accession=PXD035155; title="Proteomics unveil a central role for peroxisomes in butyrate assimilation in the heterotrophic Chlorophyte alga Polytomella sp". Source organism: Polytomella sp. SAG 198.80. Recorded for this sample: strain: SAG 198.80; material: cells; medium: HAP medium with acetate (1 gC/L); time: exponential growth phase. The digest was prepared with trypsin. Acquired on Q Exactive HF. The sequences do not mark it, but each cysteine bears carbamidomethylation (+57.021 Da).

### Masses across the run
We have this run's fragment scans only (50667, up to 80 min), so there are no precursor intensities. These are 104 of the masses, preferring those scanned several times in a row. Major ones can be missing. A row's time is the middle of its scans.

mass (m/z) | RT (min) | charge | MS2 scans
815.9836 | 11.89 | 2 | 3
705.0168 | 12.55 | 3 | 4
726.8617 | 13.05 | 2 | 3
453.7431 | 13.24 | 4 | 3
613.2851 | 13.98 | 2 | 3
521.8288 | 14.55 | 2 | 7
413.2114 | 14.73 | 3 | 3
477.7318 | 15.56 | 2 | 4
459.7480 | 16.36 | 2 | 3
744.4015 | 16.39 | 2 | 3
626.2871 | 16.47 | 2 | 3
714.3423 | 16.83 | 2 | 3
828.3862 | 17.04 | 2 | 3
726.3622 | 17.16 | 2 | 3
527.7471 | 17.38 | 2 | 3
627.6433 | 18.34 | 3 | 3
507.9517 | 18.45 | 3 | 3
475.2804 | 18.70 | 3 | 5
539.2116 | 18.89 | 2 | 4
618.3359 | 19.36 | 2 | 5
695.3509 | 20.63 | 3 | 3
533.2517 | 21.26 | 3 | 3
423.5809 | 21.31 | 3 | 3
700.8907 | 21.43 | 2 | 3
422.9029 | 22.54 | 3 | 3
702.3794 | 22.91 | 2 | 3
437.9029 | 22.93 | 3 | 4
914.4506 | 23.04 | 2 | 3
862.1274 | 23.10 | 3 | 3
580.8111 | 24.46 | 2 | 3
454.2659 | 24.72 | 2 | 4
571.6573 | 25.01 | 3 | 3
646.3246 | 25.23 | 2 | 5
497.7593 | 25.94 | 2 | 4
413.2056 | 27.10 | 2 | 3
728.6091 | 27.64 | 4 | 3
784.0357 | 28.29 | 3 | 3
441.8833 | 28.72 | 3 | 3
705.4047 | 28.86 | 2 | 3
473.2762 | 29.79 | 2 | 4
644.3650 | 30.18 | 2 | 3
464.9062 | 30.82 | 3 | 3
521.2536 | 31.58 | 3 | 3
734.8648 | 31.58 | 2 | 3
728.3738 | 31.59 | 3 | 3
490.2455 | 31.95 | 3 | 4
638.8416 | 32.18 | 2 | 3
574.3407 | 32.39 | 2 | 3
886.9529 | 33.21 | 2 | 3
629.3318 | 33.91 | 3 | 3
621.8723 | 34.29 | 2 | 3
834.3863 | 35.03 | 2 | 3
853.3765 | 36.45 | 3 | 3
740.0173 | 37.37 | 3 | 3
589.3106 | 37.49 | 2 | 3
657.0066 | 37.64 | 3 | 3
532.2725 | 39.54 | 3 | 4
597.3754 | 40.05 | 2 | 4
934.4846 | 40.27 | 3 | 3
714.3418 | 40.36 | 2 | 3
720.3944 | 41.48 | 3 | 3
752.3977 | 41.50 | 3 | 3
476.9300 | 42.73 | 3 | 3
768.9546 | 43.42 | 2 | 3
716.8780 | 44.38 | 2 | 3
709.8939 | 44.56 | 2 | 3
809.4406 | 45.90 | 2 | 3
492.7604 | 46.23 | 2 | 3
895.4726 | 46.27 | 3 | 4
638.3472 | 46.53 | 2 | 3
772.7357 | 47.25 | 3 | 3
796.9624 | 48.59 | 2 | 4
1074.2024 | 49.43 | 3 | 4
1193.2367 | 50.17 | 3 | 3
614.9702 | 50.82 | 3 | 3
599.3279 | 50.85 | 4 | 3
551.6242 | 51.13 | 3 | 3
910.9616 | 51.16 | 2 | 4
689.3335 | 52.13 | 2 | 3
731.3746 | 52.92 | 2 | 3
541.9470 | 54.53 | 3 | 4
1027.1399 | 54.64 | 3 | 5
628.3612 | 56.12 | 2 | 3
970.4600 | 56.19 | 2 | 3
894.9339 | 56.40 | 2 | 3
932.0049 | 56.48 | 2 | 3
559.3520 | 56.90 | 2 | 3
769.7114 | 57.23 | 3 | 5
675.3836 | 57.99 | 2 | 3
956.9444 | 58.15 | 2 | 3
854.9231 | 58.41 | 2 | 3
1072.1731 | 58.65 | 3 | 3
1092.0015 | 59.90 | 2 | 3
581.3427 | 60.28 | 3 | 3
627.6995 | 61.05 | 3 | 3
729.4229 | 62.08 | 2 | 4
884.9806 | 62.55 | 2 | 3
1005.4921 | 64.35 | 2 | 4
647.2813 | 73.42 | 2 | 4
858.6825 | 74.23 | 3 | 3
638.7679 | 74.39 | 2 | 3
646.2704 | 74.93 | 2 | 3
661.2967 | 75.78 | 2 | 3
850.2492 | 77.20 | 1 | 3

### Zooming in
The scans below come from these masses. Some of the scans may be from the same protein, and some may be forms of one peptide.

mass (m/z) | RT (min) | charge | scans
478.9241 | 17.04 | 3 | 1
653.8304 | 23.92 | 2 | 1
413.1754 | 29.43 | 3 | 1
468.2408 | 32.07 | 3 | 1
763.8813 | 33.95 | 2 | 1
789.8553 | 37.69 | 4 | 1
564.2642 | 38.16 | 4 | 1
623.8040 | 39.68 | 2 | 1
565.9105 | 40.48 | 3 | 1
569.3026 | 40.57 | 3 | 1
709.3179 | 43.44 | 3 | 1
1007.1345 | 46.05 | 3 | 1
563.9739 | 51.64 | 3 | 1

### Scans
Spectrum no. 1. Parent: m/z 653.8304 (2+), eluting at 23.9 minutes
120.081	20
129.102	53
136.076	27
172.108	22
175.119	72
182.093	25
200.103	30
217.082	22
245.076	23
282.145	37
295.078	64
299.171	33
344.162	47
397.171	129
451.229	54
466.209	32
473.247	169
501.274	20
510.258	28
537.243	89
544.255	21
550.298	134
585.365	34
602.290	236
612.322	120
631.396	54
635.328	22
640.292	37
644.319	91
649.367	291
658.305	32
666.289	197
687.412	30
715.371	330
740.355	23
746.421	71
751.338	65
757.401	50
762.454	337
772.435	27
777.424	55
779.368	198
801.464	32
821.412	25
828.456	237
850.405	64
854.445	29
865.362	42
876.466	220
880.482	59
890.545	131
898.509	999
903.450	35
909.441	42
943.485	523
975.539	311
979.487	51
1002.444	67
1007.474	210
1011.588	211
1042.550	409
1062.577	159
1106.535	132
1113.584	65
Sequence: DEGDKLVVFER (99%)
From: 1,4-alpha-glucan branching enzyme (PPAR00522_LOCUS14959, A0A7S0YKA0, Polytomella parva)
Peak identities: 120.081 -> imm(F) | 175.119 -> y1 | 217.082 -> a2 | 245.076 -> b2 | 451.229 -> y3 | 550.298 -> y4 | 640.292 -> b6-H2O | 649.367 -> y5 | 658.305 -> b6 | 762.454 -> y6 | 890.545 -> y7

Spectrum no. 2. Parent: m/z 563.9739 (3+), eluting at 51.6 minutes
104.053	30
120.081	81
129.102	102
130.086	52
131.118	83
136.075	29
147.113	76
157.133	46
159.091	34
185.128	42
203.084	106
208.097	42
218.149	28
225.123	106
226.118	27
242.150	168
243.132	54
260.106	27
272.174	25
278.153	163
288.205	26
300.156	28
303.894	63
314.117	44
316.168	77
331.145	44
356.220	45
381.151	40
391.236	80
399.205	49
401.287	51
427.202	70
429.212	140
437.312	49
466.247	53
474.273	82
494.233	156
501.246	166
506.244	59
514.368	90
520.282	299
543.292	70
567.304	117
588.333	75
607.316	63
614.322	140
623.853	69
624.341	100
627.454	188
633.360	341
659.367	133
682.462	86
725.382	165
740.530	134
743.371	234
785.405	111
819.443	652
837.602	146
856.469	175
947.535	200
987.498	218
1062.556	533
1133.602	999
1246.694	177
Sequence: LQMAIADKWIELMK (99%)
From: 1,4-alpha-glucan branching enzyme (PPAR00522_LOCUS14959, A0A7S0YKA0, Polytomella parva)
Peak identities: 104.053 -> imm(M) | 129.102 -> y1-H2O | 130.086 -> y1-NH3 | 147.113 -> y1 | 157.133 -> int AI-CO | 159.091 -> imm(W) | 185.128 -> int AI | 203.084 -> int MA | 225.123 -> b2-NH3 | 242.150 -> b2 | 243.132 -> int IE | 260.106 -> int QM | 278.153 -> y2 | 300.156 -> int IAD | 316.168 -> int MAI | 331.145 -> int QMA | 356.220 -> int IEL | 391.236 -> y3 | 427.202 -> b4-NH3 | 429.212 -> int WIE | 474.273 -> y7^2 | 501.246 -> int ADKW | 520.282 -> y4 | 543.292 -> int DKWI | 567.304 -> y9^2 | 623.853 -> y10^2 | 633.360 -> y5 | 659.367 -> y11^2 | 743.371 -> b7 | 819.443 -> y6 | 947.535 -> y7 | 1062.556 -> y8 | 1133.602 -> y9 | 1246.694 -> y10

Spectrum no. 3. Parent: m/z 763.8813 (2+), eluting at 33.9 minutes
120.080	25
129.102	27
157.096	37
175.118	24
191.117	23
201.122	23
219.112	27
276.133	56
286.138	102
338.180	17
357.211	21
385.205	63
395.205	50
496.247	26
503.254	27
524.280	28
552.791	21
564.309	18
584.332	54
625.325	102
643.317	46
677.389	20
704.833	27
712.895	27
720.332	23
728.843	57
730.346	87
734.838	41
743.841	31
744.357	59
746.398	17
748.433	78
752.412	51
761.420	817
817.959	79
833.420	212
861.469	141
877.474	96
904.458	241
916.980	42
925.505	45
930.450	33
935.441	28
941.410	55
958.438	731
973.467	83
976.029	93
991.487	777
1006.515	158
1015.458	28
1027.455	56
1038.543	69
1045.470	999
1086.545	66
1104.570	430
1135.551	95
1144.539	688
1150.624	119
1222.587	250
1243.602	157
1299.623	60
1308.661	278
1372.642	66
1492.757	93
Sequence: AFGFLSAAHTYVSR (99%)
From: 1,4-alpha-glucan branching enzyme (PPAR00522_LOCUS14959, A0A7S0YKA0, Polytomella parva)
Peak identities: 120.080 -> imm(F) | 175.118 -> y1 | 191.117 -> a2 | 219.112 -> b2 | 276.133 -> b3 | 496.247 -> y9^2 | 524.280 -> y4 | 552.791 -> y10^2 | 625.325 -> y5 | 833.420 -> y7 | 904.458 -> y8 | 991.487 -> y9 | 1104.570 -> y10 | 1308.661 -> y12

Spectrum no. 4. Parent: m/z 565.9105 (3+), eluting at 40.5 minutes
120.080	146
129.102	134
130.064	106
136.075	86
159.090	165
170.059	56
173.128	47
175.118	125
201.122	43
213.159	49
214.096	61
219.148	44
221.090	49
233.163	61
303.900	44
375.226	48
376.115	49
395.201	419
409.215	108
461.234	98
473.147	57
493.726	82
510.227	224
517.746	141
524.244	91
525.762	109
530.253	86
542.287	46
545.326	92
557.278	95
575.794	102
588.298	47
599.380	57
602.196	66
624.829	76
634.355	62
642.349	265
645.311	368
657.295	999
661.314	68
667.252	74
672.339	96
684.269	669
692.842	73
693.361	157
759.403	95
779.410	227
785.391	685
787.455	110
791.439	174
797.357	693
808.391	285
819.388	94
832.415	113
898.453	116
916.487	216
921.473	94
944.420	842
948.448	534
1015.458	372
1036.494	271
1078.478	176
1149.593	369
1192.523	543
Sequence: WWMDEYKFDGYR (99%)
From: 1,4-alpha-glucan branching enzyme (PPAR00522_LOCUS14959, A0A7S0YKA0, Polytomella parva)
Peak identities: 120.080 -> imm(F) | 136.075 -> imm(Y) | 159.090 -> imm(W) | 175.118 -> y1 | 376.115 -> int MDE | 395.201 -> y3 | 510.227 -> y4 | 657.295 -> y5 | 785.391 -> y6 | 948.448 -> y7 | 1192.523 -> y9

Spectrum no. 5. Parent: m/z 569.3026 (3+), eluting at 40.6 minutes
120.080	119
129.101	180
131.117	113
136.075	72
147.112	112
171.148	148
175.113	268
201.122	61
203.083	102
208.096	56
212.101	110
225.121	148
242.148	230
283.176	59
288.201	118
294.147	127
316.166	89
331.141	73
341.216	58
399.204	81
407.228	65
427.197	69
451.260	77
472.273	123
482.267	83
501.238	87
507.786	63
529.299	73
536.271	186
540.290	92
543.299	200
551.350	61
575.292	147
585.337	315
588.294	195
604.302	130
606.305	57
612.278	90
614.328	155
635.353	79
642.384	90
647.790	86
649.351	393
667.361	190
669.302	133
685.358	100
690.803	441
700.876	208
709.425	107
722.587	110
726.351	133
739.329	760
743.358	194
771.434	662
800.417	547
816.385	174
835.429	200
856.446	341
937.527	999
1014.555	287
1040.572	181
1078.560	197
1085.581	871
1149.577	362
Against scan 2, this peptide measures about 15.99 Da heavier. Shared peaks include that scan's b2, b7 and y1. Moved by the same mass: scan 2's y2 to 294.147, y3 to 407.228, y4 to 536.271, y5 to 649.351, y6 to 835.429.
Sequence: LQMAIADKWIELM(+15.99)K (99%)
From: 1,4-alpha-glucan branching enzyme (PPAR00522_LOCUS14959, A0A7S0YKA0, Polytomella parva)
Peak identities: 129.101 -> y1-H2O | 147.112 -> y1 | 225.121 -> b2-NH3 | 242.148 -> b2 | 294.147 -> y2 | 316.166 -> int MAI | 331.141 -> int QMA | 407.228 -> y3 | 427.197 -> b4-NH3 | 472.273 -> y4-CH4SO | 482.267 -> y7^2 | 501.238 -> int ADKW | 536.271 -> y4 | 540.290 -> b5-NH3 | 543.299 -> y9-CH4SO^2 | 575.292 -> y9^2 | 649.351 -> y5 | 667.361 -> y11^2 | 726.351 -> b7-NH3 | 743.358 -> b7 | 771.434 -> y6-CH4SO | 835.429 -> y6 | 1014.555 -> y8-CH4SO | 1078.560 -> y8 | 1149.577 -> y9

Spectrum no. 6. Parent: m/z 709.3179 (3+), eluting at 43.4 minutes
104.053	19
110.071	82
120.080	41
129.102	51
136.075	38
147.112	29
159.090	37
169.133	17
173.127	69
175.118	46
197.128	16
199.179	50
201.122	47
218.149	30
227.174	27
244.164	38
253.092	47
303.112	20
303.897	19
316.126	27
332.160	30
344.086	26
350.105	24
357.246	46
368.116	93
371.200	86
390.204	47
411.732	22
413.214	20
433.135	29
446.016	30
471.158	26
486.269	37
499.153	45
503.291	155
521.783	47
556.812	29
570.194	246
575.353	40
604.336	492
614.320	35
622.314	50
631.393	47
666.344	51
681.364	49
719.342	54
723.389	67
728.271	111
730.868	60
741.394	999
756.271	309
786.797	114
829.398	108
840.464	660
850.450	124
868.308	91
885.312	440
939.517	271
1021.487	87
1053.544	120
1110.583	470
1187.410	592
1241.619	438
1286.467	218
Sequence: HDDMAWEMGNVVHTLTNR (99%)
From: 1,4-alpha-glucan branching enzyme (PPAR00522_LOCUS14959, A0A7S0YKA0, Polytomella parva)
Peak identities: 104.053 -> imm(M) | 110.071 -> imm(H) | 159.090 -> imm(W) | 175.118 -> y1 | 253.092 -> b2 | 303.112 -> int MGN | 316.126 -> int WE | 350.105 -> b3-H2O | 368.116 -> b3 | 371.200 -> y6^2 | 390.204 -> y3 | 411.732 -> y7-H2O^2 | 433.135 -> int DDMA | 471.158 -> a4 | 486.269 -> y4-NH3 | 499.153 -> b4 | 503.291 -> y4 | 570.194 -> b5 | 604.336 -> y5 | 723.389 -> y6-H2O | 728.271 -> a6 | 741.394 -> y6 | 756.271 -> b6 | 840.464 -> y7 | 885.312 -> b7 | 939.517 -> y8 | 1110.583 -> y10 | 1187.410 -> b10 | 1241.619 -> y11 | 1286.467 -> b11

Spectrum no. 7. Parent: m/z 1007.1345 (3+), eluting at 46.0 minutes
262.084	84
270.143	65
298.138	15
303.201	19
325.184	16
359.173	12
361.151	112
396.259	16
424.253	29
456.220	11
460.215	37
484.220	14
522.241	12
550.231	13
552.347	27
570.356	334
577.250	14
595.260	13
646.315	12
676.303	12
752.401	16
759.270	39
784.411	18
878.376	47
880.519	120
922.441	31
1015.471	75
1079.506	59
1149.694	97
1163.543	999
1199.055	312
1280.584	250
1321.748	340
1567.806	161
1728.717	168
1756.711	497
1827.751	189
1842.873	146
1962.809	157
Sequence: TCVVYAPAEWCDMDGDRLPGGVPGLGVK (90%)
From: 1,4-alpha-glucan branching enzyme (PPAR00522_LOCUS14959, A0A7S0YKA0, Polytomella parva)
Peak identities: 262.084 -> b2 | 298.138 -> int PAE | 303.201 -> y3 | 325.184 -> int LPGG | 359.173 -> int CVV | 361.151 -> b3 | 424.253 -> int PGLGV | 460.215 -> b4 | 570.356 -> y6 | 676.303 -> b6-H2O | 759.270 -> int PAEWCD | 784.411 -> y16^2 | 880.519 -> y10 | 1079.506 -> y20^2 | 1149.694 -> y12 | 1163.543 -> y22^2 | 1199.055 -> y23^2 | 1280.584 -> y24^2 | 1321.748 -> y14 | 1567.806 -> y16 | 1842.873 -> y18

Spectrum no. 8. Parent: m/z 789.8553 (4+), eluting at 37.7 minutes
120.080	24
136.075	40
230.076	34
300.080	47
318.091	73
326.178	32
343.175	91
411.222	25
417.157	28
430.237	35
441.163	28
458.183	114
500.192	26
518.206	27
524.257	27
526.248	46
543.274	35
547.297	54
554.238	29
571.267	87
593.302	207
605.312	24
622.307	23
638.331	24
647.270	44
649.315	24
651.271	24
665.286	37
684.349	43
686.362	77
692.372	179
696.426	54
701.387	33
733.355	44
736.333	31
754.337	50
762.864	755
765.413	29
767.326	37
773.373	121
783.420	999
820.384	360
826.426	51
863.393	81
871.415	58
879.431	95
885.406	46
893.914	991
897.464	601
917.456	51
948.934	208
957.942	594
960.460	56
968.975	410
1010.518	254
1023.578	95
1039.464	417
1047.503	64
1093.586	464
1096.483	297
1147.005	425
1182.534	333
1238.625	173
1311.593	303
Sequence: DSDVTFQATNYQFDGRPCSFQVYSPAR (99%)
From: 1,4-alpha-glucan branching enzyme (PPAR00522_LOCUS14959, A0A7S0YKA0, Polytomella parva)
Peak identities: 120.080 -> imm(F) | 136.075 -> imm(Y) | 300.080 -> b3-H2O | 318.091 -> b3 | 326.178 -> y3-NH3 | 417.157 -> b4 | 430.237 -> y4 | 500.192 -> b5-H2O | 518.206 -> b5 | 593.302 -> y5 | 647.270 -> b6-H2O | 665.286 -> b6 | 692.372 -> y6 | 762.864 -> y13^2 | 820.384 -> y14^2 | 885.406 -> y15-NH3^2 | 893.914 -> y15^2 | 948.934 -> y16-H2O^2 | 957.942 -> y16^2 | 1039.464 -> y17^2 | 1096.483 -> y18^2 | 1147.005 -> y19^2 | 1182.534 -> y20^2 | 1311.593 -> y11

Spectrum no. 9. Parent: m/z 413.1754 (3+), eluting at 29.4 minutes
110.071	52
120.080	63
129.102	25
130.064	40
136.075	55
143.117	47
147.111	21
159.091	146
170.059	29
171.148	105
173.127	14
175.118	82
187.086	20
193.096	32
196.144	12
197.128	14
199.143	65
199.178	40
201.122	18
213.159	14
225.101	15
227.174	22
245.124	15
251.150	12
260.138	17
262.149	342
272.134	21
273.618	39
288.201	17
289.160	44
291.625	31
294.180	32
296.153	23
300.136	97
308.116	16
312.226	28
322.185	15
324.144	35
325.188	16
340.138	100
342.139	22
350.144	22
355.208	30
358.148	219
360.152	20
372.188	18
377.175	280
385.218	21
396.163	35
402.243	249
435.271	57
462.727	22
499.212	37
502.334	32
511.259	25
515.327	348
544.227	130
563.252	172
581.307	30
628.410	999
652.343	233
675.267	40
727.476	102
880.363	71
Sequence: GYHWMWDSR (99%)
From: 1,4-alpha-glucan branching enzyme (PPAR00522_LOCUS14959, A0A7S0YKA0, Polytomella parva)
Peak identities: 110.071 -> imm(H) | 136.075 -> imm(Y) | 159.091 -> imm(W) | 175.118 -> y1 | 193.096 -> a2 | 245.124 -> y2-NH3 | 262.149 -> y2 | 273.618 -> y4-NH3^2 | 340.138 -> b3-H2O | 358.148 -> b3 | 360.152 -> y3-NH3 | 377.175 -> y3 | 544.227 -> b4 | 563.252 -> y4 | 675.267 -> b5 | 880.363 -> y6
Looks chimeric with: VVLLLGGR (2+, m/z 413.78): 199.143 -> b2 | 289.160 -> y3 | 312.226 -> b3 | 402.243 -> y4 | 515.327 -> y5 | 628.410 -> y6 | 727.476 -> y7

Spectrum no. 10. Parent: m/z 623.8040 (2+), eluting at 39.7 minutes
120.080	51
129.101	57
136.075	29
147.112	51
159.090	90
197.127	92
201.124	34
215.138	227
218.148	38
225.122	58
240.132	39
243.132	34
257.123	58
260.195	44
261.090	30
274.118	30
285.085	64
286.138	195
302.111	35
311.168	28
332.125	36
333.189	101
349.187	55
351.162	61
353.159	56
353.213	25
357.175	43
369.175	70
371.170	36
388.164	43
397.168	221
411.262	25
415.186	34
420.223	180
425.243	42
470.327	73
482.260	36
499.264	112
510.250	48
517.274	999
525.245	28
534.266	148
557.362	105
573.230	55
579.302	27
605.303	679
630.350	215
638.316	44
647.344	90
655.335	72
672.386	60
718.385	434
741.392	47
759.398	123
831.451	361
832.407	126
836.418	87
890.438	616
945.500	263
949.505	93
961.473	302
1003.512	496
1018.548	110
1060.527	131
Sequence: WDLCDSPILK (90%)
From: 1,4-alpha-glucan branching enzyme (PPAR00522_LOCUS14959, A0A7S0YKA0, Polytomella parva)
Peak identities: 129.101 -> y1-H2O | 147.112 -> y1 | 159.090 -> imm(W) | 260.195 -> y2 | 274.118 -> a2 | 302.111 -> b2 | 470.327 -> y4 | 557.362 -> y5 | 672.386 -> y6 | 945.500 -> y8 | 1060.527 -> y9
Looks chimeric with: EIGDLIANAMAK (2+, m/z 623.33): 218.148 -> y2 | 243.132 -> b2 | 349.187 -> y3 | 420.223 -> y4 | 534.266 -> y5 | 605.303 -> y6 | 718.385 -> y7 | 1003.512 -> y10

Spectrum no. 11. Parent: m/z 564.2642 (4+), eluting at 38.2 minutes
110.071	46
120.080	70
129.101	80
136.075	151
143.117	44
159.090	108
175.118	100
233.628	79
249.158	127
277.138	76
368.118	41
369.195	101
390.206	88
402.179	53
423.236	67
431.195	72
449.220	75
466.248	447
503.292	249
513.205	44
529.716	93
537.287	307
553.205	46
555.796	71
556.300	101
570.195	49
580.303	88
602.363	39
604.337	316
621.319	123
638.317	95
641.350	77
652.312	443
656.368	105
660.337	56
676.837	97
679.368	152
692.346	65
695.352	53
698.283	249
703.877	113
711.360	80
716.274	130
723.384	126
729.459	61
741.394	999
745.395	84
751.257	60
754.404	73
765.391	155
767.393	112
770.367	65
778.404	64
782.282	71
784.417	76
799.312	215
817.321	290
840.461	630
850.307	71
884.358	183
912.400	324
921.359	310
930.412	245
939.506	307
Against scan 6, this peptide measures about 128.10 Da heavier. Recurring here: scan 6's y1, y3, y4, y5, y6 and y7. Moved by the same mass: that scan's b5 to 698.283 (b6 here), b6 to 884.358 (b7 here).
Sequence: KHDDMAWEMGNVVHTLTNR (99%)
From: 1,4-alpha-glucan branching enzyme (PPAR00522_LOCUS14959, A0A7S0YKA0, Polytomella parva)
Peak identities: 110.071 -> imm(H) | 159.090 -> imm(W) | 175.118 -> y1 | 368.118 -> int HDD | 390.206 -> y3 | 402.179 -> int MGNV | 503.292 -> y4 | 555.796 -> y10^2 | 604.337 -> y5 | 621.319 -> y11^2 | 676.837 -> y12-H2O^2 | 698.283 -> b6 | 723.384 -> y6-H2O | 741.394 -> y6 | 770.367 -> y13-NH3^2 | 840.461 -> y7 | 884.358 -> b7

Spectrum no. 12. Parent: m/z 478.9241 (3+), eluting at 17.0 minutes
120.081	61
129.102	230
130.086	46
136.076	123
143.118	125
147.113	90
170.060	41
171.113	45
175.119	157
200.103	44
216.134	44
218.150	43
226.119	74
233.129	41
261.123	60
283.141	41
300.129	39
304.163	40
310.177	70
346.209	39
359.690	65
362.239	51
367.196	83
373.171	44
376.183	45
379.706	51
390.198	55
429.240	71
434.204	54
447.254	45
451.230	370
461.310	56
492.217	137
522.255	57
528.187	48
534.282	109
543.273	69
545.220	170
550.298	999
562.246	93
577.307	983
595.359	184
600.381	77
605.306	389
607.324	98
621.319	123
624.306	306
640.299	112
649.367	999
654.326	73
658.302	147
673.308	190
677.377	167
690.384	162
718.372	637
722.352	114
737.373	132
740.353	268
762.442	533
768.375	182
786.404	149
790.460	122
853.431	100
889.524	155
Compared with scan 1, this peptide measures about 128.10 Da heavier. Recurring here: scan 1's y1, y3, y4 and y5. Shifted by that mass: that scan's b2 to 373.171 (b3 here), b6 to 786.404 (b7 here).
Sequence: KDEGDKLVVFER (99%)
From: 1,4-alpha-glucan branching enzyme (PPAR00522_LOCUS14959, A0A7S0YKA0, Polytomella parva)
Peak identities: 120.081 -> imm(F) | 175.119 -> y1 | 216.134 -> a2 | 226.119 -> y3^2 | 304.163 -> y2 | 373.171 -> b3 | 434.204 -> y3-NH3 | 451.230 -> y3 | 528.187 -> b5-NH3 | 545.220 -> b5 | 550.298 -> y4 | 649.367 -> y5 | 673.308 -> b6 | 786.404 -> b7

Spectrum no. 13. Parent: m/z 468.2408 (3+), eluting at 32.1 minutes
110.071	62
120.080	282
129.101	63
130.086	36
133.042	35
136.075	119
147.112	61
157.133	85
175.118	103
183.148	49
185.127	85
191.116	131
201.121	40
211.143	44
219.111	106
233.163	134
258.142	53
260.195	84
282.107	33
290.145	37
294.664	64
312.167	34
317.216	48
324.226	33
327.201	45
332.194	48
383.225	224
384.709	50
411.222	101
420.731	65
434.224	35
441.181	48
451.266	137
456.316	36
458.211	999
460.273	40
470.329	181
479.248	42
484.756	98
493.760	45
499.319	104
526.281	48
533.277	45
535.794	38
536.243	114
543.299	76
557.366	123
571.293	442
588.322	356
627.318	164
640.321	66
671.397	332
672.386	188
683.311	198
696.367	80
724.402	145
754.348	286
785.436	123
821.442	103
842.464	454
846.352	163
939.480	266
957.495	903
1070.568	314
Against scan 10, the neutral mass is about 156.11 Da heavier. Recurring here: that scan's y1, y2, y4, y5 and y6. Shifted by that mass: that scan's b2 to 458.211 (b3 here).
Sequence: RWDLCDSPILK (99%)
From: 1,4-alpha-glucan branching enzyme (PPAR00522_LOCUS14959, A0A7S0YKA0, Polytomella parva)
Peak identities: 129.101 -> y1-H2O | 130.086 -> y1-NH3 | 133.042 -> imm(C(cam)) | 147.112 -> y1 | 260.195 -> y2 | 324.226 -> int PIL | 441.181 -> b3-NH3 | 458.211 -> b3 | 470.329 -> y4 | 543.299 -> a4 | 557.366 -> y5 | 571.293 -> b4 | 672.386 -> y6 | 846.352 -> b6

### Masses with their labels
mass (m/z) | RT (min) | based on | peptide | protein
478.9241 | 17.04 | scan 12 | KDEGDKLVVFER | 1,4-alpha-glucan branching enzyme (A0A7S0YKA0)
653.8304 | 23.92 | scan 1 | DEGDKLVVFER | 1,4-alpha-glucan branching enzyme (A0A7S0YKA0)
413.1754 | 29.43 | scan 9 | GYHWMWDSR | 1,4-alpha-glucan branching enzyme (A0A7S0YKA0)
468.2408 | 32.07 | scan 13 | RWDLCDSPILK | 1,4-alpha-glucan branching enzyme (A0A7S0YKA0)
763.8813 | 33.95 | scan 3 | AFGFLSAAHTYVSR | 1,4-alpha-glucan branching enzyme (A0A7S0YKA0)
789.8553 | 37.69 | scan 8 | DSDVTFQATNYQFDGRPCSFQVYSPAR | 1,4-alpha-glucan branching enzyme (A0A7S0YKA0)
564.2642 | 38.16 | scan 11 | KHDDMAWEMGNVVHTLTNR | 1,4-alpha-glucan branching enzyme (A0A7S0YKA0)
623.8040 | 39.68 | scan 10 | WDLCDSPILK | 1,4-alpha-glucan branching enzyme (A0A7S0YKA0)
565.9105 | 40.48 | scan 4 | WWMDEYKFDGYR | 1,4-alpha-glucan branching enzyme (A0A7S0YKA0)
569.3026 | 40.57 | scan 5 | LQMAIADKWIELM(+15.99)K | 1,4-alpha-glucan branching enzyme (A0A7S0YKA0)
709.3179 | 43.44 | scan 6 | HDDMAWEMGNVVHTLTNR | 1,4-alpha-glucan branching enzyme (A0A7S0YKA0)
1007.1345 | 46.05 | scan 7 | TCVVYAPAEWCDMDGDRLPGGVPGLGVK | 1,4-alpha-glucan branching enzyme (A0A7S0YKA0)
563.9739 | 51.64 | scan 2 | LQMAIADKWIELMK | 1,4-alpha-glucan branching enzyme (A0A7S0YKA0)

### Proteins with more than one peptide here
- Scans 1, 2, 3, 4, 5, 6, 7, 8, 9, 10, 11, 12 and 13: 12 peptides of 1,4-alpha-glucan branching enzyme (PPAR00522_LOCUS14959, A0A7S0YKA0, Polytomella parva). These scans cover residues 486-494, 513-524, 604-636, 749-759, 776-801 and 849-903 of its 911 residues.